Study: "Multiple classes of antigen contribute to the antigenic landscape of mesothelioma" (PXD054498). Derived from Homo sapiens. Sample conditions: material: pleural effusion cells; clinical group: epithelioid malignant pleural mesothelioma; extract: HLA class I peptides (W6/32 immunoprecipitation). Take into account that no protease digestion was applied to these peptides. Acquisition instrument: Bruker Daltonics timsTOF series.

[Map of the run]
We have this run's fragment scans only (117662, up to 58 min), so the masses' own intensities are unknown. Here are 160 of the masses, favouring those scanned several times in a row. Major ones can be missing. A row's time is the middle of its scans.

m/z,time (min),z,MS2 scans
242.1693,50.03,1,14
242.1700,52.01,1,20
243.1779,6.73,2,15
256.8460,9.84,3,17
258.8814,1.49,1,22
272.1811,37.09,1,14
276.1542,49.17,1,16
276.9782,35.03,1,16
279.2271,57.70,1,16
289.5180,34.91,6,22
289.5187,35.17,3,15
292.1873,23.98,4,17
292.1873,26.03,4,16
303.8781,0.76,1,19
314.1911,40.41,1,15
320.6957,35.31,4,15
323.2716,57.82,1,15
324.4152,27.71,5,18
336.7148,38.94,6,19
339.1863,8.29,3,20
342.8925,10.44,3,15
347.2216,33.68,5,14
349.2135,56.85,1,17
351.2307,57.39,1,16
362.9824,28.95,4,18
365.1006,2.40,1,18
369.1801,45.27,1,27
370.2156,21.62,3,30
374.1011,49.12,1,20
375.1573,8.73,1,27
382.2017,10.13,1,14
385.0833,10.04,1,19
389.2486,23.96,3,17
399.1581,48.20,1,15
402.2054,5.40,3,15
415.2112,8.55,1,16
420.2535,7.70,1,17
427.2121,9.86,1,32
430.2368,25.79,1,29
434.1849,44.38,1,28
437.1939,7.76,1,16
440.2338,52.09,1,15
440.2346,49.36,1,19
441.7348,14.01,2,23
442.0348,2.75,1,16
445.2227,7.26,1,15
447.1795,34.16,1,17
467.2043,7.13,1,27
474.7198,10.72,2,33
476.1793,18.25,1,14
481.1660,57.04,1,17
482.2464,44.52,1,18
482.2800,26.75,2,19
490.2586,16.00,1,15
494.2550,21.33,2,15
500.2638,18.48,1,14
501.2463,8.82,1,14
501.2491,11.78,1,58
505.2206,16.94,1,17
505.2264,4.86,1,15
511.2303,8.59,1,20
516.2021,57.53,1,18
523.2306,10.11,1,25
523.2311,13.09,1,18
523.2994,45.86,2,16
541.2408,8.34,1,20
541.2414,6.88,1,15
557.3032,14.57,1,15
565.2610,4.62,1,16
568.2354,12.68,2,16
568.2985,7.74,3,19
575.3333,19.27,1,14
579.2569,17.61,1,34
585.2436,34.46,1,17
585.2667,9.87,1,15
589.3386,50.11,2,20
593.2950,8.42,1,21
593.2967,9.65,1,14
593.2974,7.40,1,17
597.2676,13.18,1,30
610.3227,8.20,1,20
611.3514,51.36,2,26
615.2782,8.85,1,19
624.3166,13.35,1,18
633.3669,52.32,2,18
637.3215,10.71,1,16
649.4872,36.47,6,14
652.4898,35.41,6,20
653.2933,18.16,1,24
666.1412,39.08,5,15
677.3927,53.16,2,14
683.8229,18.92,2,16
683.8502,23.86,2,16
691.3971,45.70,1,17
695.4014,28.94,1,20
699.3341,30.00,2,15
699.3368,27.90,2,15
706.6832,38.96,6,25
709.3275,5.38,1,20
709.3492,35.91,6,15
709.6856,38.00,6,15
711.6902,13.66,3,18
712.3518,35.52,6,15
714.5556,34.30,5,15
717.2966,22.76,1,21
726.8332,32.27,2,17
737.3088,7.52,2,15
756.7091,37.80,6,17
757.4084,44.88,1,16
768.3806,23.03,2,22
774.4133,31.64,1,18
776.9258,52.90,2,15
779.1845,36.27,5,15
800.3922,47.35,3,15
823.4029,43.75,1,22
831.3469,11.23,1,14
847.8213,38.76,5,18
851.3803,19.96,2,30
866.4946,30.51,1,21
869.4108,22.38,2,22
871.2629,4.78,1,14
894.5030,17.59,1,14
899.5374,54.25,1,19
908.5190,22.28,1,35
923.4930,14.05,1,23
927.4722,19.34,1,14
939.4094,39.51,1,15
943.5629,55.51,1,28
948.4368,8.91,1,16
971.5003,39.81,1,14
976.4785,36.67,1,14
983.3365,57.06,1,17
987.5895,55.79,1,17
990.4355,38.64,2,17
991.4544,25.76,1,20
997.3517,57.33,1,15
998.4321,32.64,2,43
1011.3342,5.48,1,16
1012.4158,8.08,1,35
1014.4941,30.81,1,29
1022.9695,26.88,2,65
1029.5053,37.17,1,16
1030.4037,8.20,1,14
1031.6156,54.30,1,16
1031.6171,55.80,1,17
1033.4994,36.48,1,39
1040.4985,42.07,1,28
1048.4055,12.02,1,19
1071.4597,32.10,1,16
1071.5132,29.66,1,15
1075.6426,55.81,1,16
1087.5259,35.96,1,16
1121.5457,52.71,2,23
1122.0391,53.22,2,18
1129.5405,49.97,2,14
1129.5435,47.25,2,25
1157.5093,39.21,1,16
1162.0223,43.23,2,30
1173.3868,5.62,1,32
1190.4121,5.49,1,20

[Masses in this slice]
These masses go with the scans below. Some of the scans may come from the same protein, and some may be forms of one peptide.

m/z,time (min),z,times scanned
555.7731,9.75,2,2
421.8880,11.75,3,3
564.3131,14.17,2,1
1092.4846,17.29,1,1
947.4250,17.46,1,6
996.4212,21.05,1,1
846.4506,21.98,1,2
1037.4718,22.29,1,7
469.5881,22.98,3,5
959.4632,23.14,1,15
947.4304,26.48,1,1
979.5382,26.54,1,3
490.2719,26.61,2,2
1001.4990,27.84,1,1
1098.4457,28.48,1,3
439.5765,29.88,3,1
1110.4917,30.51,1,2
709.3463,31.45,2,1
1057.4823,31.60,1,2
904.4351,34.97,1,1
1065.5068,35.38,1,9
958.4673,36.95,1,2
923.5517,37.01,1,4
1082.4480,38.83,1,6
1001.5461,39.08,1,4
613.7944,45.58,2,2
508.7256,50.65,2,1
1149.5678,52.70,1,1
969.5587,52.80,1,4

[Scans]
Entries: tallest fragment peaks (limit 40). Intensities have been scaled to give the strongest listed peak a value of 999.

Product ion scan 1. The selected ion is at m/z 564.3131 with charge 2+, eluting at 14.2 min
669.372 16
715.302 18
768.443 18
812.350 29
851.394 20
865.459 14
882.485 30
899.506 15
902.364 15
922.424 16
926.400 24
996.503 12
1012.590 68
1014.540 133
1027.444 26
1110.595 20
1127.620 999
Match: DLNVRRNQL (confidence 90%)
Fragment assignments:
669.372 16 y5-NH3+
715.302 18 ?
768.443 18 y6-NH3+
812.350 29 ?
851.394 20 ?
865.459 14 ?
882.485 30 y7-NH3+
899.506 15 y7+
902.364 15 ?
922.424 16 ?
926.400 24 ?
996.503 12 b8+
1012.590 68 y8+
1014.540 133 ?
1027.444 26 ?
1110.595 20 ?
1127.620 999 parent+

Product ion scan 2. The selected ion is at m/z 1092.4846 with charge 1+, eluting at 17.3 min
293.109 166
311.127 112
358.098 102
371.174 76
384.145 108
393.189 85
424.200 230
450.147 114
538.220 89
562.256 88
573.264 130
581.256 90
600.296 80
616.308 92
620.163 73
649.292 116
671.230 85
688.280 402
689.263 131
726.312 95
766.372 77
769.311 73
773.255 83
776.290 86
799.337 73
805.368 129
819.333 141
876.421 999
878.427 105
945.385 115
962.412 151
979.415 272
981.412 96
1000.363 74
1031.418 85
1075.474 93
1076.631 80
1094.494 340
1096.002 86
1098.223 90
Match: SEAREDMAAL (confidence 99%)
Fragment assignments:
293.109 166 ?
311.127 112 ?
358.098 102 ?
371.174 76 ?
384.145 108 ?
393.189 85 ?
424.200 230 ?
450.147 114 ?
538.220 89 ?
562.256 88 ?
573.264 130 b5+
581.256 90 ?
600.296 80 ?
616.308 92 ?
620.163 73 ?
649.292 116 y6+
671.230 85 ?
688.280 402 b6+
689.263 131 ?
726.312 95 ?
766.372 77 ?
769.311 73 ?
773.255 83 ?
776.290 86 ?
799.337 73 ?
805.368 129 y7+
819.333 141 b7+
876.421 999 y8+
878.427 105 ?
945.385 115 ?
962.412 151 ?
979.415 272 ?
981.412 96 ?
1000.363 74 ?
1031.418 85 ?
1075.474 93 parent-NH3+
1076.631 80 ?
1094.494 340 ?
1096.002 86 ?
1098.223 90 ?

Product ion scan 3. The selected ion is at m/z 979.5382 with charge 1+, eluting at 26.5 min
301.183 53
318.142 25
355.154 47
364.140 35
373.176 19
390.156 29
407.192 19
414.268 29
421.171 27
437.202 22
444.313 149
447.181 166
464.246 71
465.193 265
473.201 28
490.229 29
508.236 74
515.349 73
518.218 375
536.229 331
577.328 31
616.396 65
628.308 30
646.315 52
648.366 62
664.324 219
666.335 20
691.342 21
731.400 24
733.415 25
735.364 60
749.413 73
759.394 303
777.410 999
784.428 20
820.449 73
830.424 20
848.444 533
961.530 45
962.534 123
Match: AEYTAKIAL (confidence 99%)
Fragment assignments:
301.183 53 int(TAK)
318.142 25 ?
355.154 47 ?
364.140 35 ?
373.176 19 ?
390.156 29 ?
407.192 19 ?
414.268 29 int(TAKI)
421.171 27 ?
437.202 22 a4+
444.313 149 y4+
447.181 166 b4-H2O+
464.246 71 int(YTAK)
465.193 265 b4+
473.201 28 ?
490.229 29 ?
508.236 74 a5+
515.349 73 y5+
518.218 375 b5-H2O+
536.229 331 b5+
577.328 31 ?
616.396 65 y6+
628.308 30 ?
646.315 52 b6-H2O+
648.366 62 ?
664.324 219 b6+
666.335 20 ?
691.342 21 ?
731.400 24 ?
733.415 25 ?
735.364 60 ?
749.413 73 a7+
759.394 303 b7-H2O+
777.410 999 b7+
784.428 20 ?
820.449 73 a8+
830.424 20 b8-H2O+
848.444 533 b8+
961.530 45 parent-H2O+
962.534 123 ?

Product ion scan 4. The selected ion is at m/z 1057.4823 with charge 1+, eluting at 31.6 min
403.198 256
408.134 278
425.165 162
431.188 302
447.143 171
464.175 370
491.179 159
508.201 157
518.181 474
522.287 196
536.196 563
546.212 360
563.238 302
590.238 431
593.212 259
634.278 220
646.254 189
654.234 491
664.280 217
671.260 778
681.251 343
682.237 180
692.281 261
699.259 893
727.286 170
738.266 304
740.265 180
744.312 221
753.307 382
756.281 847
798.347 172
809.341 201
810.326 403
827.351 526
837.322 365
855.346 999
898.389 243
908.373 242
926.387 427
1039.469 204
Match: YEDQYGVAL (confidence 99%)
Fragment assignments:
403.198 256 ?
408.134 278 b3+
425.165 162 ?
431.188 302 ?
447.143 171 ?
464.175 370 int(DQYG)
491.179 159 ?
508.201 157 a4+
518.181 474 b4-H2O+
522.287 196 y5+
536.196 563 b4+
546.212 360 ?
563.238 302 ?
590.238 431 ?
593.212 259 ?
634.278 220 ?
646.254 189 ?
654.234 491 ?
664.280 217 ?
671.260 778 a5+
681.251 343 b5-H2O+
682.237 180 b5-NH3+
692.281 261 ?
699.259 893 b5+
727.286 170 ?
738.266 304 b6-H2O+
740.265 180 ?
744.312 221 ?
753.307 382 ?
756.281 847 b6+
798.347 172 ?
809.341 201 ?
810.326 403 ?
827.351 526 a7+
837.322 365 ?
855.346 999 b7+
898.389 243 a8+
908.373 242 b8-H2O+
926.387 427 b8+
1039.469 204 parent-H2O+

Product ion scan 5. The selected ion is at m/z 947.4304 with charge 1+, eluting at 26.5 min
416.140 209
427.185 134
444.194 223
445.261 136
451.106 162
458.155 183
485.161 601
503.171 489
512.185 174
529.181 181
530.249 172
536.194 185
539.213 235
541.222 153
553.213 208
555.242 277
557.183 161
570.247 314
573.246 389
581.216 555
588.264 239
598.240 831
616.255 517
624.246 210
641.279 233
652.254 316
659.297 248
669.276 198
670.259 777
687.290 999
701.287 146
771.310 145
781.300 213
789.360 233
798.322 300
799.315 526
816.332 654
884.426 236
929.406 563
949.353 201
Match: NEDGSLAEL (confidence 99%)
Fragment assignments:
416.140 209 b4+
427.185 134 ?
444.194 223 ?
445.261 136 y4+
451.106 162 ?
458.155 183 ?
485.161 601 b5-H2O+
503.171 489 b5+
512.185 174 ?
529.181 181 ?
530.249 172 ?
536.194 185 ?
539.213 235 ?
541.222 153 ?
553.213 208 ?
555.242 277 ?
557.183 161 ?
570.247 314 ?
573.246 389 ?
581.216 555 ?
588.264 239 a6+
598.240 831 b6-H2O+
616.255 517 b6+
624.246 210 ?
641.279 233 ?
652.254 316 ?
659.297 248 a7+
669.276 198 b7-H2O+
670.259 777 b7-NH3+
687.290 999 b7+
701.287 146 ?
771.310 145 ?
781.300 213 ?
789.360 233 ?
798.322 300 b8-H2O+
799.315 526 ?
816.332 654 b8+
884.426 236 ?
929.406 563 ?
949.353 201 ?

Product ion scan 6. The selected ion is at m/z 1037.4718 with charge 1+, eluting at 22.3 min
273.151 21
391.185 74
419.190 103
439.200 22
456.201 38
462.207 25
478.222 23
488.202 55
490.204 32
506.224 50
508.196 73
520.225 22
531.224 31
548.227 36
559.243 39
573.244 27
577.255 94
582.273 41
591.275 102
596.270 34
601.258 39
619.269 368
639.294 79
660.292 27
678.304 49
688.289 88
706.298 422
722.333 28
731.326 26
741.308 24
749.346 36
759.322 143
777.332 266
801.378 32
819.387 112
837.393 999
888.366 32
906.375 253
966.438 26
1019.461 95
Match: AEPTGYSAEL (confidence 99%)
Fragment assignments:
273.151 21 ?
391.185 74 ?
419.190 103 int(PTGY)
439.200 22 ?
456.201 38 b5+
462.207 25 ?
478.222 23 ?
488.202 55 ?
490.204 32 ?
506.224 50 int(PTGYS)
508.196 73 ?
520.225 22 ?
531.224 31 ?
548.227 36 ?
559.243 39 ?
573.244 27 ?
577.255 94 int(PTGYSA)
582.273 41 y5+
591.275 102 a6+
596.270 34 ?
601.258 39 b6-H2O+
619.269 368 b6+
639.294 79 y6+
660.292 27 ?
678.304 49 a7+
688.289 88 b7-H2O+
706.298 422 b7+
722.333 28 y7-H2O+
731.326 26 ?
741.308 24 ?
749.346 36 a8+
759.322 143 b8-H2O+
777.332 266 b8+
801.378 32 ?
819.387 112 y8-H2O+
837.393 999 y8+
888.366 32 b9-H2O+
906.375 253 b9+
966.438 26 y9+
1019.461 95 parent-H2O+

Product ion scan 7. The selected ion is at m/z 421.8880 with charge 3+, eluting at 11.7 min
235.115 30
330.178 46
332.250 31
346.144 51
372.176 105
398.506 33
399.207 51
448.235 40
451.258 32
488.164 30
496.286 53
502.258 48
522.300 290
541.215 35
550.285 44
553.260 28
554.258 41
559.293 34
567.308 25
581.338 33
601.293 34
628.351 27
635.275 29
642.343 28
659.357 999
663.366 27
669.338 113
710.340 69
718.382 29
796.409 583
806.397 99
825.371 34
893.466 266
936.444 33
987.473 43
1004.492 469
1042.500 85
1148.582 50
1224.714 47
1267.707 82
Match: EIQPHHARLY (confidence 99%)
Fragment assignments:
235.115 30 int(PH)
330.178 46 y5++
332.250 31 ?
346.144 51 ?
372.176 105 int(PHH)
398.506 33 ?
399.207 51 ?
448.235 40 ?
451.258 32 y3+
488.164 30 ?
496.286 53 ?
502.258 48 int(HHAR)
522.300 290 y4+
541.215 35 ?
550.285 44 ?
553.260 28 ?
554.258 41 ?
559.293 34 y9-NH3++
567.308 25 ?
581.338 33 ?
601.293 34 ?
628.351 27 ?
635.275 29 ?
642.343 28 y5-NH3+
659.357 999 y5+
663.366 27 ?
669.338 113 ?
710.340 69 ?
718.382 29 ?
796.409 583 y6+
806.397 99 ?
825.371 34 ?
893.466 266 y7+
936.444 33 ?
987.473 43 ?
1004.492 469 y8-NH3+
1042.500 85 ?
1148.582 50 ?
1224.714 47 ?
1267.707 82 ?

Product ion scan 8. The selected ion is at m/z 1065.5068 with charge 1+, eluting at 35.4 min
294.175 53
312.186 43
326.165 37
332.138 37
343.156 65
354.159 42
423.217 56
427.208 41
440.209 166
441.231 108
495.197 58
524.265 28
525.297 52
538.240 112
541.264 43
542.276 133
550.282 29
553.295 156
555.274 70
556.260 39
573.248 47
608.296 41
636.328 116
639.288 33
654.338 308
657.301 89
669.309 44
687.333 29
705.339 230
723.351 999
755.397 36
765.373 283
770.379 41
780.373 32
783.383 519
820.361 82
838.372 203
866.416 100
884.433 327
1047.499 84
Match: NLDPLTETY (confidence 99%)
Fragment assignments:
294.175 53 int(PLT-H2O)
312.186 43 int(PLT)
326.165 37 int(LDP)
332.138 37 int(TET)
343.156 65 b3+
354.159 42 ?
423.217 56 ?
427.208 41 int(DPLT)
440.209 166 b4+
441.231 108 int(PLTE)
495.197 58 y4-H2O+
524.265 28 ?
525.297 52 a5+
538.240 112 ?
541.264 43 ?
542.276 133 int(PLTET)
550.282 29 ?
553.295 156 b5+
555.274 70 ?
556.260 39 ?
573.248 47 ?
608.296 41 y5-H2O+
636.328 116 b6-H2O+
639.288 33 ?
654.338 308 b6+
657.301 89 ?
669.309 44 ?
687.333 29 ?
705.339 230 y6-H2O+
723.351 999 y6+
755.397 36 a7+
765.373 283 b7-H2O+
770.379 41 ?
780.373 32 ?
783.383 519 b7+
820.361 82 y7-H2O+
838.372 203 y7+
866.416 100 b8-H2O+
884.433 327 b8+
1047.499 84 parent-H2O+

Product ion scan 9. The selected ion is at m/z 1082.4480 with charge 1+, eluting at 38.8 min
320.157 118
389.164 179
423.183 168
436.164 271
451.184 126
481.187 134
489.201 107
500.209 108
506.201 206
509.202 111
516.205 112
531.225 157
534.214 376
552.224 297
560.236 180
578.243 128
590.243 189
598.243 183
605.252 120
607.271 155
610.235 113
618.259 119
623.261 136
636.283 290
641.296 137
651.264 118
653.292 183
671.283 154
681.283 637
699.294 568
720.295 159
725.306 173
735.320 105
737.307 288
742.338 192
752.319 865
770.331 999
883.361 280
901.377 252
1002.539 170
Match: ATDYTFAMY (confidence 99%)
Fragment assignments:
320.157 118 int(TFA)
389.164 179 ?
423.183 168 a4+
436.164 271 ?
451.184 126 b4+
481.187 134 int(TDYT)
489.201 107 ?
500.209 108 ?
506.201 206 ?
509.202 111 ?
516.205 112 ?
531.225 157 y4+
534.214 376 b5-H2O+
552.224 297 b5+
560.236 180 ?
578.243 128 ?
590.243 189 ?
598.243 183 ?
605.252 120 ?
607.271 155 ?
610.235 113 ?
618.259 119 ?
623.261 136 ?
636.283 290 ?
641.296 137 ?
651.264 118 ?
653.292 183 ?
671.283 154 ?
681.283 637 b6-H2O+
699.294 568 b6+
720.295 159 ?
725.306 173 ?
735.320 105 ?
737.307 288 ?
742.338 192 a7+
752.319 865 b7-H2O+
770.331 999 b7+
883.361 280 b8-H2O+
901.377 252 b8+
1002.539 170 ?

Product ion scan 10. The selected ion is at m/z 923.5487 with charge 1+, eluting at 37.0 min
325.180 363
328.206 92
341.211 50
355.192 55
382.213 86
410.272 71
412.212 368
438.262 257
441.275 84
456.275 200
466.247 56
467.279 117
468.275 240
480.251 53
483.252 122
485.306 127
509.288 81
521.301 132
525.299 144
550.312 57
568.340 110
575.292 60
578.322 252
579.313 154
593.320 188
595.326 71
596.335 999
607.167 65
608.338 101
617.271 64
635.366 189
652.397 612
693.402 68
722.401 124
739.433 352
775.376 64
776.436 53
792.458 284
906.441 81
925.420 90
Match: IASPVQPVL (confidence 99%)
Fragment assignments:
325.180 363 int(PVQ)
328.206 92 ?
341.211 50 ?
355.192 55 int(ASPV)
382.213 86 ?
410.272 71 ?
412.212 368 int(SPVQ)
438.262 257 y4-H2O+
441.275 84 ?
456.275 200 y4+
466.247 56 ?
467.279 117 ?
468.275 240 b5+
480.251 53 ?
483.252 122 ?
485.306 127 ?
509.288 81 ?
521.301 132 int(PVQPV)
525.299 144 ?
550.312 57 ?
568.340 110 a6+
575.292 60 ?
578.322 252 b6-H2O+
579.313 154 b6-NH3+
593.320 188 ?
595.326 71 ?
596.335 999 b6+
607.167 65 ?
608.338 101 ?
617.271 64 ?
635.366 189 y6-NH3+
652.397 612 y6+
693.402 68 b7+
722.401 124 y7-NH3+
739.433 352 y7+
775.376 64 ?
776.436 53 ?
792.458 284 b8+
906.441 81 ?
925.420 90 ?

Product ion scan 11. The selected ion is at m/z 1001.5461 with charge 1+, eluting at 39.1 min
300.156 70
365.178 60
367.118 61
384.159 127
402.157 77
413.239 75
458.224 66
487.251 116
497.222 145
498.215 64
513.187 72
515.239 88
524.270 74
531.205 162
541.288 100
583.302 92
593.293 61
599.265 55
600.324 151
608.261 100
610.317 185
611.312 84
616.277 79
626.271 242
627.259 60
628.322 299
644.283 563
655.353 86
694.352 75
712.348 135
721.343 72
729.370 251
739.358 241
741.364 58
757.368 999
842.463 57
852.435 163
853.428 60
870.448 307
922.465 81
Match: IESQGELIL (confidence 85%) or TLNEGLELL (confidence 10%)
More than one sequence is compatible with the scan.
Fragment assignments (top candidate):
300.156 70 int(GEL)
365.178 60 ?
367.118 61 ?
384.159 127 ?
402.157 77 int(ESQG)
413.239 75 int(GELI)
458.224 66 b4+
487.251 116 a5+
497.222 145 ?
498.215 64 b5-NH3+
513.187 72 ?
515.239 88 b5+
524.270 74 ?
531.205 162 ?
541.288 100 ?
583.302 92 ?
593.293 61 ?
599.265 55 ?
600.324 151 ?
608.261 100 ?
610.317 185 ?
611.312 84 ?
616.277 79 ?
626.271 242 b6-H2O+
627.259 60 b6-NH3+
628.322 299 ?
644.283 563 b6+
655.353 86 y6-NH3+
694.352 75 ?
712.348 135 ?
721.343 72 ?
729.370 251 a7+
739.358 241 b7-H2O+
741.364 58 ?
757.368 999 b7+
842.463 57 a8+
852.435 163 b8-H2O+
853.428 60 b8-NH3+
870.448 307 b8+
922.465 81 ?

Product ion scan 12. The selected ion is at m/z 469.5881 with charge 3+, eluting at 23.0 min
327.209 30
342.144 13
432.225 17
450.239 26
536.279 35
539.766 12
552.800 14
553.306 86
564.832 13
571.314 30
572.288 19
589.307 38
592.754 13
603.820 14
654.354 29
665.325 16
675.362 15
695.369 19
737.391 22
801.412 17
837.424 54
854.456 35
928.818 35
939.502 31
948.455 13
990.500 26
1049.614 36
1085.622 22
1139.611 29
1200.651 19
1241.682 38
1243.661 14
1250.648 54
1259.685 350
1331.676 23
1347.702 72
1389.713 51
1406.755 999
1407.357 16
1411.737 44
Match: RLGPETFRQRF (confidence 99%)
Fragment assignments:
327.209 30 b3+
342.144 13 ?
432.225 17 y3-H2O+
450.239 26 y3+
536.279 35 b5-NH3+
539.766 12 ?
552.800 14 ?
553.306 86 b5+
564.832 13 ?
571.314 30 ?
572.288 19 ?
589.307 38 y4-NH3+
592.754 13 ?
603.820 14 ?
654.354 29 b6+
665.325 16 ?
675.362 15 ?
695.369 19 ?
737.391 22 ?
801.412 17 b7+
837.424 54 y6-NH3+
854.456 35 y6+
928.818 35 ?
939.502 31 b8-H2O+
948.455 13 ?
990.500 26 ?
1049.614 36 ?
1085.622 22 ?
1139.611 29 ?
1200.651 19 ?
1241.682 38 b10+
1243.661 14 ?
1250.648 54 y10+
1259.685 350 ?
1331.676 23 ?
1347.702 72 ?
1389.713 51 ?
1406.755 999 parent+
1407.357 16 ?
1411.737 44 ?

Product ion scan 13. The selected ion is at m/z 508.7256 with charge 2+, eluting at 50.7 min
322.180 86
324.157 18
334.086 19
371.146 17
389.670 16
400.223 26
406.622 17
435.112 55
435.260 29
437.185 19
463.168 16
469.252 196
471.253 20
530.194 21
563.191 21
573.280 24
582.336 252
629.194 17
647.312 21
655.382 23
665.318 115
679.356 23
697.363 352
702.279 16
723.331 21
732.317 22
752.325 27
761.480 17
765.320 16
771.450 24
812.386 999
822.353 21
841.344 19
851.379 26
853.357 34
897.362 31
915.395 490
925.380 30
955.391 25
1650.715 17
Match: TCDDLFRF (confidence 99%)
Fragment assignments:
322.180 86 y2+
324.157 18 ?
334.086 19 ?
371.146 17 ?
389.670 16 ?
400.223 26 ?
406.622 17 ?
435.112 55 b4+
435.260 29 ?
437.185 19 ?
463.168 16 ?
469.252 196 y3+
471.253 20 ?
530.194 21 b5-H2O+
563.191 21 ?
573.280 24 ?
582.336 252 y4+
629.194 17 ?
647.312 21 ?
655.382 23 ?
665.318 115 ?
679.356 23 y5-H2O+
697.363 352 y5+
702.279 16 ?
723.331 21 ?
732.317 22 ?
752.325 27 ?
761.480 17 ?
765.320 16 ?
771.450 24 ?
812.386 999 y6+
822.353 21 ?
841.344 19 ?
851.379 26 ?
853.357 34 ?
897.362 31 ?
915.395 490 y7+
925.380 30 ?
955.391 25 ?
1650.715 17 ?

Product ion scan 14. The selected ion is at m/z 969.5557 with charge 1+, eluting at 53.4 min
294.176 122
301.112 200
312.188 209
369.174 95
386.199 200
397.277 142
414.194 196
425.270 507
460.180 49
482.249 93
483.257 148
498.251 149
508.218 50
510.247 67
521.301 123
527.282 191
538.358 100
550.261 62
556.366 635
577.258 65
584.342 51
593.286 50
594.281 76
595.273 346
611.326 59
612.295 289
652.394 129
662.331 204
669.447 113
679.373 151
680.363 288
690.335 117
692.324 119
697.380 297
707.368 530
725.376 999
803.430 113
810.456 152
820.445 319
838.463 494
Match: GENLPTIIL (confidence 99%)
Fragment assignments:
294.176 122 int(LPT-H2O)
301.112 200 b3+
312.188 209 int(LPT)
369.174 95 ?
386.199 200 a4+
397.277 142 ?
414.194 196 b4+
425.270 507 int(LPTI)
460.180 49 ?
482.249 93 ?
483.257 148 ?
498.251 149 ?
508.218 50 ?
510.247 67 ?
521.301 123 ?
527.282 191 ?
538.358 100 y5-H2O+
550.261 62 ?
556.366 635 y5+
577.258 65 ?
584.342 51 ?
593.286 50 ?
594.281 76 b6-H2O+
595.273 346 b6-NH3+
611.326 59 ?
612.295 289 b6+
652.394 129 ?
662.331 204 ?
669.447 113 y6+
679.373 151 ?
680.363 288 ?
690.335 117 ?
692.324 119 ?
697.380 297 a7+
707.368 530 b7-H2O+
725.376 999 b7+
803.430 113 ?
810.456 152 a8+
820.445 319 b8-H2O+
838.463 494 b8+

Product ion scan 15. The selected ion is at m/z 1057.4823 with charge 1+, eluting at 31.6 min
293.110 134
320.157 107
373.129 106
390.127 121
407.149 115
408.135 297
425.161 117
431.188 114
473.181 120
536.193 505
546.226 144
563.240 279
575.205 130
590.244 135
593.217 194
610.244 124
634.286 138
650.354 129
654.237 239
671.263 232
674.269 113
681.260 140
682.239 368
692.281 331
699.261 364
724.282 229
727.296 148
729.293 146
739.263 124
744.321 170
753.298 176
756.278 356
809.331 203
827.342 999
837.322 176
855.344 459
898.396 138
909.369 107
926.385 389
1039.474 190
The same precursor as scan 4 and at about the same time. The peaks in common include scan 4's b3+, b4+, b5+, b6+, b7+ and b8+.
Match: YEDQYGVAL (confidence 99%)
Fragment assignments:
293.110 134 b2+
320.157 107 int(YGV)
373.129 106 int(EDQ)
390.127 121 ?
407.149 115 int(DQY)
408.135 297 b3+
425.161 117 ?
431.188 114 ?
473.181 120 ?
536.193 505 b4+
546.226 144 ?
563.240 279 ?
575.205 130 ?
590.244 135 ?
593.217 194 ?
610.244 124 ?
634.286 138 ?
650.354 129 y6+
654.237 239 ?
671.263 232 a5+
674.269 113 ?
681.260 140 b5-H2O+
682.239 368 b5-NH3+
692.281 331 ?
699.261 364 b5+
724.282 229 ?
727.296 148 ?
729.293 146 ?
739.263 124 b6-NH3+
744.321 170 ?
753.298 176 ?
756.278 356 b6+
809.331 203 ?
827.342 999 a7+
837.322 176 b7-H2O+
855.344 459 b7+
898.396 138 a8+
909.369 107 b8-NH3+
926.385 389 b8+
1039.474 190 parent-H2O+

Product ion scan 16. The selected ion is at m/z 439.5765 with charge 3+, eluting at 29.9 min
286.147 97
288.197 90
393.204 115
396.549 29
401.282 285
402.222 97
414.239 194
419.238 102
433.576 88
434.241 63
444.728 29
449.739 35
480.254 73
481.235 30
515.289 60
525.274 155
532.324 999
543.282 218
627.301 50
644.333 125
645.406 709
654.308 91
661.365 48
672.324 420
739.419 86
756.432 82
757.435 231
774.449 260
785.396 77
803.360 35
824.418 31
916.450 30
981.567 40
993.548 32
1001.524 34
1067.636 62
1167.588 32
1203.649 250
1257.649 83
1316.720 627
Match: REKEELMLRL (confidence 99%)
Fragment assignments:
286.147 97 b2+
288.197 90 y2+
393.204 115 b6++
396.549 29 ?
401.282 285 y3+
402.222 97 ?
414.239 194 b3+
419.238 102 ?
433.576 88 parent-H2O+++
434.241 63 ?
444.728 29 ?
449.739 35 ?
480.254 73 ?
481.235 30 ?
515.289 60 y4-NH3+
525.274 155 b4-H2O+
532.324 999 y4+
543.282 218 b4+
627.301 50 ?
644.333 125 a5+
645.406 709 y5+
654.308 91 b5-H2O+
661.365 48 ?
672.324 420 b5+
739.419 86 ?
756.432 82 y6-H2O+
757.435 231 y6-NH3+
774.449 260 y6+
785.396 77 b6+
803.360 35 ?
824.418 31 ?
916.450 30 b7+
981.567 40 ?
993.548 32 ?
1001.524 34 ?
1067.636 62 ?
1167.588 32 b9-H2O+
1203.649 250 ?
1257.649 83 ?
1316.720 627 parent+

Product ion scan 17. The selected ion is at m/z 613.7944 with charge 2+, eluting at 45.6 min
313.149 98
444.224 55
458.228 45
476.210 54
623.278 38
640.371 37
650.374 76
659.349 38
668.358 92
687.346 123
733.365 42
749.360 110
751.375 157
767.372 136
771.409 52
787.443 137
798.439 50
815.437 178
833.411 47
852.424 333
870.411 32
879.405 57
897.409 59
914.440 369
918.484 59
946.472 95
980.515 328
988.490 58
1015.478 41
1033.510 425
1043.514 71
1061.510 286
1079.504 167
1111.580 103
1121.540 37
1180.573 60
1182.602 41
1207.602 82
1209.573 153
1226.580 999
Match: DMKTKYFFF (confidence 99%)
Fragment assignments:
313.149 98 y2+
444.224 55 ?
458.228 45 ?
476.210 54 b4+
623.278 38 y4+
640.371 37 ?
650.374 76 ?
659.349 38 ?
668.358 92 ?
687.346 123 ?
733.365 42 ?
749.360 110 b6-H2O+
751.375 157 y5+
767.372 136 b6+
771.409 52 ?
787.443 137 ?
798.439 50 ?
815.437 178 ?
833.411 47 ?
852.424 333 y6+
870.411 32 ?
879.405 57 ?
897.409 59 b7-NH3+
914.440 369 b7+
918.484 59 ?
946.472 95 ?
980.515 328 y7+
988.490 58 ?
1015.478 41 ?
1033.510 425 a8+
1043.514 71 b8-H2O+
1061.510 286 b8+
1079.504 167 ?
1111.580 103 y8+
1121.540 37 ?
1180.573 60 ?
1182.602 41 ?
1207.602 82 ?
1209.573 153 ?
1226.580 999 parent+

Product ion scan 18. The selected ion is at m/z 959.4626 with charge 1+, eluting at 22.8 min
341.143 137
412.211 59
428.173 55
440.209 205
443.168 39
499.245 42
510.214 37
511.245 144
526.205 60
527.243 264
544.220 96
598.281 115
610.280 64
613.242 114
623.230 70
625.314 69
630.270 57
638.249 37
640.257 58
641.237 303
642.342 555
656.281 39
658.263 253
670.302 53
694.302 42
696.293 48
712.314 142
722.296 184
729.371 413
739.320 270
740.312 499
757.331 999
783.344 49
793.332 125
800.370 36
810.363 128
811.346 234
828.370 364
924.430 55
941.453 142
Match: TESPENVAL (confidence 99%)
Fragment assignments:
341.143 137 int(PEN)
412.211 59 ?
428.173 55 int(SPEN)
440.209 205 int(PENV)
443.168 39 int(ESPE)
499.245 42 ?
510.214 37 ?
511.245 144 int(PENVA)
526.205 60 b5-H2O+
527.243 264 ?
544.220 96 b5+
598.281 115 ?
610.280 64 ?
613.242 114 ?
623.230 70 ?
625.314 69 y6-NH3+
630.270 57 a6+
638.249 37 ?
640.257 58 b6-H2O+
641.237 303 b6-NH3+
642.342 555 y6+
656.281 39 ?
658.263 253 b6+
670.302 53 ?
694.302 42 ?
696.293 48 ?
712.314 142 ?
722.296 184 ?
729.371 413 y7+
739.320 270 b7-H2O+
740.312 499 b7-NH3+
757.331 999 b7+
783.344 49 ?
793.332 125 ?
800.370 36 a8+
810.363 128 b8-H2O+
811.346 234 b8-NH3+
828.370 364 b8+
924.430 55 ?
941.453 142 parent-H2O+

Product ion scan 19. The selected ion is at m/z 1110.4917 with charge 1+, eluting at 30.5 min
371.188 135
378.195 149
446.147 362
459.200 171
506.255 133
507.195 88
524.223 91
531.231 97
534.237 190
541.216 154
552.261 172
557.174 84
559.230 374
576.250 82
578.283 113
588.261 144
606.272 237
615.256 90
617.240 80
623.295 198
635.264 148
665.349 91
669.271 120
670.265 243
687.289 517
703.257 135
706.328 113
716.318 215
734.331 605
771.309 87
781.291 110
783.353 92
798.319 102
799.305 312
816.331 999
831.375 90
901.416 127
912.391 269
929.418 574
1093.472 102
Match: NSDELQELY (confidence 99%)
Fragment assignments:
371.188 135 int(ELQ)
378.195 149 ?
446.147 362 b4+
459.200 171 ?
506.255 133 ?
507.195 88 ?
524.223 91 ?
531.231 97 a5+
534.237 190 ?
541.216 154 b5-H2O+
552.261 172 y4+
557.174 84 ?
559.230 374 b5+
576.250 82 ?
578.283 113 ?
588.261 144 ?
606.272 237 ?
615.256 90 ?
617.240 80 ?
623.295 198 ?
635.264 148 ?
665.349 91 y5+
669.271 120 b6-H2O+
670.265 243 b6-NH3+
687.289 517 b6+
703.257 135 ?
706.328 113 ?
716.318 215 ?
734.331 605 ?
771.309 87 ?
781.291 110 ?
783.353 92 ?
798.319 102 b7-H2O+
799.305 312 b7-NH3+
816.331 999 b7+
831.375 90 ?
901.416 127 a8+
912.391 269 b8-NH3+
929.418 574 b8+
1093.472 102 parent-NH3+

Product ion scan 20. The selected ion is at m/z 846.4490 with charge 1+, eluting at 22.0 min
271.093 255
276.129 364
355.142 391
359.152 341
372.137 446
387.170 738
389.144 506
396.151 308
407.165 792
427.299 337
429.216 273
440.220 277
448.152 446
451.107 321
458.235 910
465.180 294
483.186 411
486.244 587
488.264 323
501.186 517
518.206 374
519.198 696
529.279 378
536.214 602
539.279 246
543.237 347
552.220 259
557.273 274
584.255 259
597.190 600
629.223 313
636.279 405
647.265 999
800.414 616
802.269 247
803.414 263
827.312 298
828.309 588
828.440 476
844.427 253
Match: VETGVAGTL (confidence 85%) or LASDAVAVT (confidence 10%)
More than one sequence is compatible with the scan.
Fragment assignments (top candidate):
271.093 255 ?
276.129 364 ?
355.142 391 ?
359.152 341 ?
372.137 446 ?
387.170 738 ?
389.144 506 ?
396.151 308 ?
407.165 792 ?
427.299 337 ?
429.216 273 ?
440.220 277 ?
448.152 446 ?
451.107 321 ?
458.235 910 ?
465.180 294 ?
483.186 411 ?
486.244 587 b5+
488.264 323 ?
501.186 517 ?
518.206 374 ?
519.198 696 ?
529.279 378 ?
536.214 602 ?
539.279 246 b6-H2O+
543.237 347 ?
552.220 259 ?
557.273 274 b6+
584.255 259 ?
597.190 600 ?
629.223 313 ?
636.279 405 ?
647.265 999 ?
800.414 616 ?
802.269 247 ?
803.414 263 ?
827.312 298 ?
828.309 588 ?
828.440 476 parent-H2O+
844.427 253 ?

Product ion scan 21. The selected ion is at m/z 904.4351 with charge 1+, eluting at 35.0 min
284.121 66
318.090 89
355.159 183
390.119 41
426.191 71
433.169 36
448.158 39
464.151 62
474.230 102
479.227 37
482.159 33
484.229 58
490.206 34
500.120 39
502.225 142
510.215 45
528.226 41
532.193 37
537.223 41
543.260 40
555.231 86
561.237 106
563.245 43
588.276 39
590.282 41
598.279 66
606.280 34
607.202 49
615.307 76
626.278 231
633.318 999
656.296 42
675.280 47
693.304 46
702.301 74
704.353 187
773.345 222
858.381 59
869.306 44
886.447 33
Match: AEAPGEAFL (confidence 95%)
Fragment assignments:
284.121 66 int(PGE)
318.090 89 ?
355.159 183 int(EAPG)
390.119 41 ?
426.191 71 b5+
433.169 36 ?
448.158 39 ?
464.151 62 ?
474.230 102 ?
479.227 37 y4+
482.159 33 ?
484.229 58 ?
490.206 34 ?
500.120 39 ?
502.225 142 int(PGEAF)
510.215 45 ?
528.226 41 ?
532.193 37 ?
537.223 41 b6-H2O+
543.260 40 ?
555.231 86 b6+
561.237 106 ?
563.245 43 ?
588.276 39 ?
590.282 41 ?
598.279 66 a7+
606.280 34 ?
607.202 49 ?
615.307 76 y6-H2O+
626.278 231 b7+
633.318 999 y6+
656.296 42 ?
675.280 47 ?
693.304 46 ?
702.301 74 ?
704.353 187 y7+
773.345 222 b8+
858.381 59 ?
869.306 44 ?
886.447 33 parent-H2O+

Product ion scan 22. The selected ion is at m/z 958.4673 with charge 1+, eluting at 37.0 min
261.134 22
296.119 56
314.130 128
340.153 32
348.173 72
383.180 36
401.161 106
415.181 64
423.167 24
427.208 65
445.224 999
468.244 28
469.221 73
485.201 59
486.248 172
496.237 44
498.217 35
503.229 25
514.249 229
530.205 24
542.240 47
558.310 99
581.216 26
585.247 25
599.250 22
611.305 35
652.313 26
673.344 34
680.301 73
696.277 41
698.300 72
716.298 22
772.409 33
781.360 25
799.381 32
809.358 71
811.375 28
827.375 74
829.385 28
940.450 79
Match: GEVDLPSEL (confidence 99%)
Fragment assignments:
261.134 22 ?
296.119 56 int(PSE-H2O)
314.130 128 int(PSE)
340.153 32 ?
348.173 72 y3+
383.180 36 ?
401.161 106 b4+
415.181 64 ?
423.167 24 ?
427.208 65 y4-H2O+
445.224 999 y4+
468.244 28 ?
469.221 73 ?
485.201 59 ?
486.248 172 a5+
496.237 44 b5-H2O+
498.217 35 ?
503.229 25 ?
514.249 229 b5+
530.205 24 ?
542.240 47 ?
558.310 99 y5+
581.216 26 ?
585.247 25 ?
599.250 22 ?
611.305 35 b6+
652.313 26 ?
673.344 34 y6+
680.301 73 b7-H2O+
696.277 41 ?
698.300 72 ?
716.298 22 ?
772.409 33 y7+
781.360 25 ?
799.381 32 a8+
809.358 71 b8-H2O+
811.375 28 ?
827.375 74 b8+
829.385 28 ?
940.450 79 parent-H2O+

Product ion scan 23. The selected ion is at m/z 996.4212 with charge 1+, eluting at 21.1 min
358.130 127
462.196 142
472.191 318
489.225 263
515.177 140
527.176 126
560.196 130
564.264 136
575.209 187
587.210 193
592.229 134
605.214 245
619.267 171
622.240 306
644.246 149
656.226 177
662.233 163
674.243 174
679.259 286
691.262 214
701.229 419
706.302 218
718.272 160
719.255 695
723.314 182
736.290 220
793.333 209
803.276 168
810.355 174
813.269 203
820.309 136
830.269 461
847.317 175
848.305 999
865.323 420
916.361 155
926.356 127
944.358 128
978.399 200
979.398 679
Match: GESSFNNEL (confidence 99%)
Fragment assignments:
358.130 127 int(NNE)
462.196 142 ?
472.191 318 ?
489.225 263 y4+
515.177 140 ?
527.176 126 ?
560.196 130 ?
564.264 136 ?
575.209 187 ?
587.210 193 ?
592.229 134 ?
605.214 245 b6-NH3+
619.267 171 y5-NH3+
622.240 306 b6+
644.246 149 ?
656.226 177 ?
662.233 163 ?
674.243 174 ?
679.259 286 ?
691.262 214 ?
701.229 419 ?
706.302 218 y6-NH3+
718.272 160 b7-H2O+
719.255 695 b7-NH3+
723.314 182 ?
736.290 220 ?
793.333 209 y7-NH3+
803.276 168 ?
810.355 174 y7+
813.269 203 ?
820.309 136 ?
830.269 461 ?
847.317 175 b8-H2O+
848.305 999 ?
865.323 420 b8+
916.361 155 ?
926.356 127 ?
944.358 128 ?
978.399 200 parent-H2O+
979.398 679 parent-NH3+

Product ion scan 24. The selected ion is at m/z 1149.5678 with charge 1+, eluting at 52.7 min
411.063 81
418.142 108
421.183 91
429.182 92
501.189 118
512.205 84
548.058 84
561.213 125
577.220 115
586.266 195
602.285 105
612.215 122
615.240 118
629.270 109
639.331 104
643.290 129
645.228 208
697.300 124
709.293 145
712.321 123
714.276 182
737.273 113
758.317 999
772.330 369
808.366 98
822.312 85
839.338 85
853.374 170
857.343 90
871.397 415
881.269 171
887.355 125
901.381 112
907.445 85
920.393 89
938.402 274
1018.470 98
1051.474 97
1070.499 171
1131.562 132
Match: LEVEDGDIFL (confidence 98%)
Fragment assignments:
411.063 81 ?
418.142 108 ?
421.183 91 ?
429.182 92 ?
501.189 118 ?
512.205 84 ?
548.058 84 ?
561.213 125 ?
577.220 115 ?
586.266 195 b5+
602.285 105 ?
612.215 122 ?
615.240 118 ?
629.270 109 ?
639.331 104 ?
643.290 129 b6+
645.228 208 ?
697.300 124 ?
709.293 145 ?
712.321 123 ?
714.276 182 ?
737.273 113 ?
758.317 999 b7+
772.330 369 ?
808.366 98 y7+
822.312 85 ?
839.338 85 ?
853.374 170 ?
857.343 90 ?
871.397 415 b8+
881.269 171 ?
887.355 125 ?
901.381 112 ?
907.445 85 y8+
920.393 89 ?
938.402 274 ?
1018.470 98 b9+
1051.474 97 ?
1070.499 171 ?
1131.562 132 parent-H2O+

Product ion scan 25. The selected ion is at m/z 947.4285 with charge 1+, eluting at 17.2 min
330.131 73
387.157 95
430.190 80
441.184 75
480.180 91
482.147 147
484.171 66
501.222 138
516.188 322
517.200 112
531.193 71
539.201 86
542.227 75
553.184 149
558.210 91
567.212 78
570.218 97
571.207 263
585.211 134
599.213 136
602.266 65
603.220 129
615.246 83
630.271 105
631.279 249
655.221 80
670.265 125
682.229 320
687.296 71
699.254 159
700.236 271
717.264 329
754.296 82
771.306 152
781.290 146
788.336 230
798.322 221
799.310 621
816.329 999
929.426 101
Match: GEEAESNVL (confidence 99%)
Fragment assignments:
330.131 73 int(EEA)
387.157 95 ?
430.190 80 int(ESNV)
441.184 75 ?
480.180 91 ?
482.147 147 ?
484.171 66 ?
501.222 138 ?
516.188 322 b5+
517.200 112 b5+ isotope
531.193 71 ?
539.201 86 ?
542.227 75 ?
553.184 149 ?
558.210 91 ?
567.212 78 ?
570.218 97 ?
571.207 263 ?
585.211 134 b6-H2O+
599.213 136 ?
602.266 65 ?
603.220 129 b6+
615.246 83 ?
630.271 105 ?
631.279 249 ?
655.221 80 ?
670.265 125 ?
682.229 320 ?
687.296 71 ?
699.254 159 b7-H2O+
700.236 271 b7-NH3+
717.264 329 b7+
754.296 82 ?
771.306 152 ?
781.290 146 ?
788.336 230 a8+
798.322 221 b8-H2O+
799.310 621 b8-NH3+
816.329 999 b8+
929.426 101 ?

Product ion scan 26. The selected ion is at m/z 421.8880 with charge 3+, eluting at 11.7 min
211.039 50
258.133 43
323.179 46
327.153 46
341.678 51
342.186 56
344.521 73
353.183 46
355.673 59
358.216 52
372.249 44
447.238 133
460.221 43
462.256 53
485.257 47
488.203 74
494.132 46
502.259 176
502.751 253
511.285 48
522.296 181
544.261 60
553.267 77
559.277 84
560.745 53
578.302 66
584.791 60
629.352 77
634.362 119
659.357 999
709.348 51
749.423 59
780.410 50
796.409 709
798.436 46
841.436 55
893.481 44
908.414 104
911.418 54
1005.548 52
Same precursor as scan 7 and at about the same time. The peaks in common include that scan's y4+, y5+, y6+ and y7+.
Match: EIQPHHARLY (confidence 99%)
Fragment assignments:
211.039 50 ?
258.133 43 ?
323.179 46 ?
327.153 46 ?
341.678 51 ?
342.186 56 ?
344.521 73 ?
353.183 46 b3-H2O+
355.673 59 ?
358.216 52 ?
372.249 44 ?
447.238 133 y7++
460.221 43 ?
462.256 53 ?
485.257 47 b8++
488.203 74 ?
494.132 46 ?
502.259 176 int(HHAR)
502.751 253 y8-NH3++
511.285 48 y8++
522.296 181 y4+
544.261 60 ?
553.267 77 ?
559.277 84 y9-NH3++
560.745 53 ?
578.302 66 ?
584.791 60 ?
629.352 77 ?
634.362 119 ?
659.357 999 y5+
709.348 51 ?
749.423 59 ?
780.410 50 ?
796.409 709 y6+
798.436 46 ?
841.436 55 ?
893.481 44 y7+
908.414 104 ?
911.418 54 ?
1005.548 52 ?

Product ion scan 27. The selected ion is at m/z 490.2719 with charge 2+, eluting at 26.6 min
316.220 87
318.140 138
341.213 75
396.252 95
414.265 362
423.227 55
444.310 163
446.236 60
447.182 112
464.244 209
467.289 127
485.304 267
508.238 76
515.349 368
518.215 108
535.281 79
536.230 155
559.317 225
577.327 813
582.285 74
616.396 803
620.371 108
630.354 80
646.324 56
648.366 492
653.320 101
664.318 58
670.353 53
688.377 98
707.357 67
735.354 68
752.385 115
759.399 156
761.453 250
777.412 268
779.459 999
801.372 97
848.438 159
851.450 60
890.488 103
The same neutral mass as scan 3, at another charge and at about the same time. Recurring here: scan 3's b5+, b6+, b7+, b8+, y4+, y5+ and y6+.
Match: AEYTAKIAL (confidence 99%)
Fragment assignments:
316.220 87 y3+
318.140 138 ?
341.213 75 ?
396.252 95 ?
414.265 362 int(TAKI)
423.227 55 ?
444.310 163 y4+
446.236 60 y8-NH3++
447.182 112 b4-H2O+
464.244 209 int(YTAK)
467.289 127 ?
485.304 267 ?
508.238 76 a5+
515.349 368 y5+
518.215 108 b5-H2O+
535.281 79 ?
536.230 155 b5+
559.317 225 ?
577.327 813 ?
582.285 74 ?
616.396 803 y6+
620.371 108 ?
630.354 80 ?
646.324 56 ?
648.366 492 ?
653.320 101 ?
664.318 58 b6+
670.353 53 ?
688.377 98 ?
707.357 67 ?
735.354 68 ?
752.385 115 ?
759.399 156 b7-H2O+
761.453 250 y7-H2O+
777.412 268 b7+
779.459 999 y7+
801.372 97 ?
848.438 159 b8+
851.450 60 ?
890.488 103 y8-H2O+

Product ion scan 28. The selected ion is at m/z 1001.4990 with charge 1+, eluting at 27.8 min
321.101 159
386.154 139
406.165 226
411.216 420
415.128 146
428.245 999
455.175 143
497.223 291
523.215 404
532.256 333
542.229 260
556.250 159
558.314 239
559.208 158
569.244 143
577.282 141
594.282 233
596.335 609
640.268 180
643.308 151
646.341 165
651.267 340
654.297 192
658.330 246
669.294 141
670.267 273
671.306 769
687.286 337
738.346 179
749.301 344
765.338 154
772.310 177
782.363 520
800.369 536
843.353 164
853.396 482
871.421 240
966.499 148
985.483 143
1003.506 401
Match: FEEPAPQAL (confidence 90%)
Fragment assignments:
321.101 159 ?
386.154 139 ?
406.165 226 b3+
411.216 420 y4-NH3+
415.128 146 ?
428.245 999 y4+
455.175 143 ?
497.223 291 ?
523.215 404 ?
532.256 333 ?
542.229 260 ?
556.250 159 b5-H2O+
558.314 239 ?
559.208 158 ?
569.244 143 ?
577.282 141 ?
594.282 233 ?
596.335 609 y6+
640.268 180 ?
643.308 151 a6+
646.341 165 ?
651.267 340 ?
654.297 192 ?
658.330 246 ?
669.294 141 ?
670.267 273 ?
671.306 769 b6+
687.286 337 ?
738.346 179 ?
749.301 344 ?
765.338 154 ?
772.310 177 ?
782.363 520 b7-NH3+
800.369 536 ?
843.353 164 ?
853.396 482 b8-NH3+
871.421 240 ?
966.499 148 ?
985.483 143 ?
1003.506 401 ?

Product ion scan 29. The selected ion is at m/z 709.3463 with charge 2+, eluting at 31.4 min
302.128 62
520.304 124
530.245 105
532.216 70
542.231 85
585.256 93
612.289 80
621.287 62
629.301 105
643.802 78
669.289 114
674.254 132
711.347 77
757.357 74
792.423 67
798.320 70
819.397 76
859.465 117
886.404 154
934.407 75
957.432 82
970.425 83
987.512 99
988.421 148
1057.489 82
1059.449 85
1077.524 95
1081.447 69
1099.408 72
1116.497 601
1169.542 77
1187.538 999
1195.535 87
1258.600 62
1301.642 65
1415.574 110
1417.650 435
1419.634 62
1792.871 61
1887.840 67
Match: TEAEQDKWQAVL (confidence 99%)
Fragment assignments:
302.128 62 b3+
520.304 124 ?
530.245 105 ?
532.216 70 ?
542.231 85 ?
585.256 93 b10-H2O++
612.289 80 ?
621.287 62 ?
629.301 105 ?
643.802 78 b11++
669.289 114 ?
674.254 132 b6+
711.347 77 ?
757.357 74 ?
792.423 67 ?
798.320 70 ?
819.397 76 ?
859.465 117 y7+
886.404 154 ?
934.407 75 ?
957.432 82 ?
970.425 83 b8-H2O+
987.512 99 y8+
988.421 148 b8+
1057.489 82 ?
1059.449 85 ?
1077.524 95 ?
1081.447 69 ?
1099.408 72 ?
1116.497 601 b9+
1169.542 77 b10-H2O+
1187.538 999 b10+
1195.535 87 ?
1258.600 62 ?
1301.642 65 ?
1415.574 110 ?
1417.650 435 ?
1419.634 62 ?
1792.871 61 ?
1887.840 67 ?

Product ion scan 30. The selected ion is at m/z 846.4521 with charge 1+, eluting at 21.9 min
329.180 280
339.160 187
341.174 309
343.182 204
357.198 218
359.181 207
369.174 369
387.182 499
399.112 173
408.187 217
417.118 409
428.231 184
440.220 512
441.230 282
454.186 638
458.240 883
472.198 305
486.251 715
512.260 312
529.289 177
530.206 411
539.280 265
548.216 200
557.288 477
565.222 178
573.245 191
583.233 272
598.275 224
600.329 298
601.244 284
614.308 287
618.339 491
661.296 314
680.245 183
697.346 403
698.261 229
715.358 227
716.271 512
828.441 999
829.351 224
Match: EKEVAGTL (confidence 50%) or VETGVAGTL (confidence 35%) or other (confidence 15%)
More than one sequence is compatible with the scan.
Fragment assignments (top candidate):
329.180 280 int(VAGT)
339.160 187 ?
341.174 309 ?
343.182 204 ?
357.198 218 ?
359.181 207 ?
369.174 369 ?
387.182 499 b3+
399.112 173 ?
408.187 217 ?
417.118 409 ?
428.231 184 ?
440.220 512 ?
441.230 282 ?
454.186 638 ?
458.240 883 ?
472.198 305 ?
486.251 715 b4+
512.260 312 ?
529.289 177 a5+
530.206 411 ?
539.280 265 b5-H2O+
548.216 200 ?
557.288 477 b5+
565.222 178 ?
573.245 191 ?
583.233 272 ?
598.275 224 ?
600.329 298 ?
601.244 284 ?
614.308 287 b6+
618.339 491 ?
661.296 314 ?
680.245 183 ?
697.346 403 b7-H2O+
698.261 229 ?
715.358 227 b7+
716.271 512 ?
828.441 999 parent-H2O+
829.351 224 ?

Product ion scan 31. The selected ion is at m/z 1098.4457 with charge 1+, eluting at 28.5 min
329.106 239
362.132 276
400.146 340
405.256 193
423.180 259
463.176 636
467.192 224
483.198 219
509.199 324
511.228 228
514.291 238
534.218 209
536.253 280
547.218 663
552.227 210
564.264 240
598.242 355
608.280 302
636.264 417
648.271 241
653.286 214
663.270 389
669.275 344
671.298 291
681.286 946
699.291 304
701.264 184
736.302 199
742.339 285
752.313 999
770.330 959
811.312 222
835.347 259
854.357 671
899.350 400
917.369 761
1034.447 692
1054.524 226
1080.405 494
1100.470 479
Relative to scan 9, this peptide measures about 16.00 Da heavier. Recurring here: scan 9's b5+, b6+ and b7+. Moved by the same mass: that scan's b8+ to 917.369, y4+ to 547.218.
Match: ATDYTFAM(ox)Y (confidence 99%)
Fragment assignments:
329.106 239 y2+
362.132 276 ?
400.146 340 y3+
405.256 193 ?
423.180 259 ?
463.176 636 ?
467.192 224 int(TFAM(ox))
483.198 219 ?
509.199 324 ?
511.228 228 ?
514.291 238 ?
534.218 209 b5-H2O+
536.253 280 ?
547.218 663 y4+
552.227 210 b5+
564.264 240 ?
598.242 355 ?
608.280 302 ?
636.264 417 ?
648.271 241 y5+
653.286 214 ?
663.270 389 ?
669.275 344 ?
671.298 291 a6+
681.286 946 b6-H2O+
699.291 304 b6+
701.264 184 ?
736.302 199 ?
742.339 285 a7+
752.313 999 b7-H2O+
770.330 959 b7+
811.312 222 y6+
835.347 259 ?
854.357 671 ?
899.350 400 b8-H2O+
917.369 761 b8+
1034.447 692 parent-CH4SO+
1054.524 226 ?
1080.405 494 parent-H2O+
1100.470 479 ?

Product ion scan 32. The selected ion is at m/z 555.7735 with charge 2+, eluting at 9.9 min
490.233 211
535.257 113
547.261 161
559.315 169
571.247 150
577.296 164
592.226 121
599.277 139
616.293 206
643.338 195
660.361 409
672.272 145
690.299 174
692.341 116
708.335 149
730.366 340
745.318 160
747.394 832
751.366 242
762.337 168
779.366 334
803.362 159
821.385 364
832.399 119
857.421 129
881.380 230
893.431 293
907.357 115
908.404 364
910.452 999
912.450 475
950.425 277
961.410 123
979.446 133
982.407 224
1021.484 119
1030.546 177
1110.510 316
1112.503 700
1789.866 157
Match: AEYSTKNNAL (confidence 99%)
Fragment assignments:
490.233 211 ?
535.257 113 ?
547.261 161 parent-NH3++
559.315 169 y5+
571.247 150 ?
577.296 164 ?
592.226 121 ?
599.277 139 ?
616.293 206 ?
643.338 195 y6-NH3+
660.361 409 y6+
672.272 145 ?
690.299 174 ?
692.341 116 ?
708.335 149 ?
730.366 340 y7-NH3+
745.318 160 ?
747.394 832 y7+
751.366 242 ?
762.337 168 ?
779.366 334 ?
803.362 159 ?
821.385 364 ?
832.399 119 ?
857.421 129 ?
881.380 230 ?
893.431 293 y8-NH3+
907.357 115 ?
908.404 364 b8+
910.452 999 y8+
912.450 475 ?
950.425 277 ?
961.410 123 ?
979.446 133 b9+
982.407 224 ?
1021.484 119 y9-H2O+
1030.546 177 ?
1110.510 316 ?
1112.503 700 ?
1789.866 157 ?

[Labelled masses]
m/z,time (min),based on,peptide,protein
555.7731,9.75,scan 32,AEYSTKNNAL,SPCS3
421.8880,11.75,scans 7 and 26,EIQPHHARLY,PIGO
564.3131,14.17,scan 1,DLNVRRNQL,LRCH4
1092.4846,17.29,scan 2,SEAREDMAAL,TUBA1B (or a close relative)
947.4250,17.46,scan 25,GEEAESNVL,RANBP3
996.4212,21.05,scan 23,GESSFNNEL,HSPB8
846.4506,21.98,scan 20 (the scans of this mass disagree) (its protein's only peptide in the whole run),VETGVAGTL,RASA1 (rests on one peptide)
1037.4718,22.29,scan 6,AEPTGYSAEL,EZR
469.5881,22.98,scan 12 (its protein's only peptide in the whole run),RLGPETFRQRF,SCAND1 (rests on one peptide)
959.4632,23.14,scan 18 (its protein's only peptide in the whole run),TESPENVAL,UTP25 (rests on one peptide)
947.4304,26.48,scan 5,NEDGSLAEL,POLE
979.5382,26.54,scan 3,AEYTAKIAL,EZR
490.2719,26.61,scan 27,AEYTAKIAL,EZR
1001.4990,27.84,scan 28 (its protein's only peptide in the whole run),FEEPAPQAL,FCHSD1 (rests on one peptide)
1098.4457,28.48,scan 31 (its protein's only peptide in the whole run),ATDYTFAM(ox)Y,CCND3 (rests on one peptide)
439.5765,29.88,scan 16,REKEELMLRL,EZR
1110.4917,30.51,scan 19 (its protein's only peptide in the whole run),NSDELQELY,PDXK (rests on one peptide)
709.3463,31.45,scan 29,TEAEQDKWQAVL,NIBAN2
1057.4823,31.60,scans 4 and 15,YEDQYGVAL,NIBAN2
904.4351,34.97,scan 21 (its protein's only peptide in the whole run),AEAPGEAFL,STK35 (rests on one peptide)
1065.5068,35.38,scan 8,NLDPLTETY,NAA20
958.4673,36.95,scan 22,GEVDLPSEL,TRIO
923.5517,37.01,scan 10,IASPVQPVL,NPAT
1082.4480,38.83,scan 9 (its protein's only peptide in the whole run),ATDYTFAMY,CCND3 (rests on one peptide)
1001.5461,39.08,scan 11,IESQGELIL,TRIO
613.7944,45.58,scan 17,DMKTKYFFF,SPCS3
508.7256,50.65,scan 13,TCDDLFRF,NAA20
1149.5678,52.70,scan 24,LEVEDGDIFL,IBTK
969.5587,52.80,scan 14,GENLPTIIL,NPAT

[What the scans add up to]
- Scans 3, 6, 16 and 27: 3 peptides of Ezrin (EZR, P15311). These scans cover residues 342-351, 422-430 and 494-503 of its 586 residues.
- Scans 4, 15 and 29: 2 peptides of Protein Niban 2 (NIBAN2, Q96TA1). These scans cover residues 32-40 and 176-187 of its 746 residues.
- Scans 8 and 13: 2 peptides of N-alpha-acetyltransferase 20 (NAA20, P61599). These scans cover residues 8-15 and 19-27 of its 178 residues.
- Scans 10 and 14: 2 peptides of Protein NPAT (NPAT, Q14207). These scans cover residues 765-773 and 934-942 of its 1427 residues.
- Scans 11 and 22: 2 peptides of Triple functional domain protein (TRIO, O75962). These scans cover residues 469-477 and 1480-1488 of its 3097 residues.
- Scans 17 and 32: 2 peptides of Signal peptidase complex subunit 3 (SPCS3, P61009). These scans cover residues 91-100 and 122-130 of its 180 residues.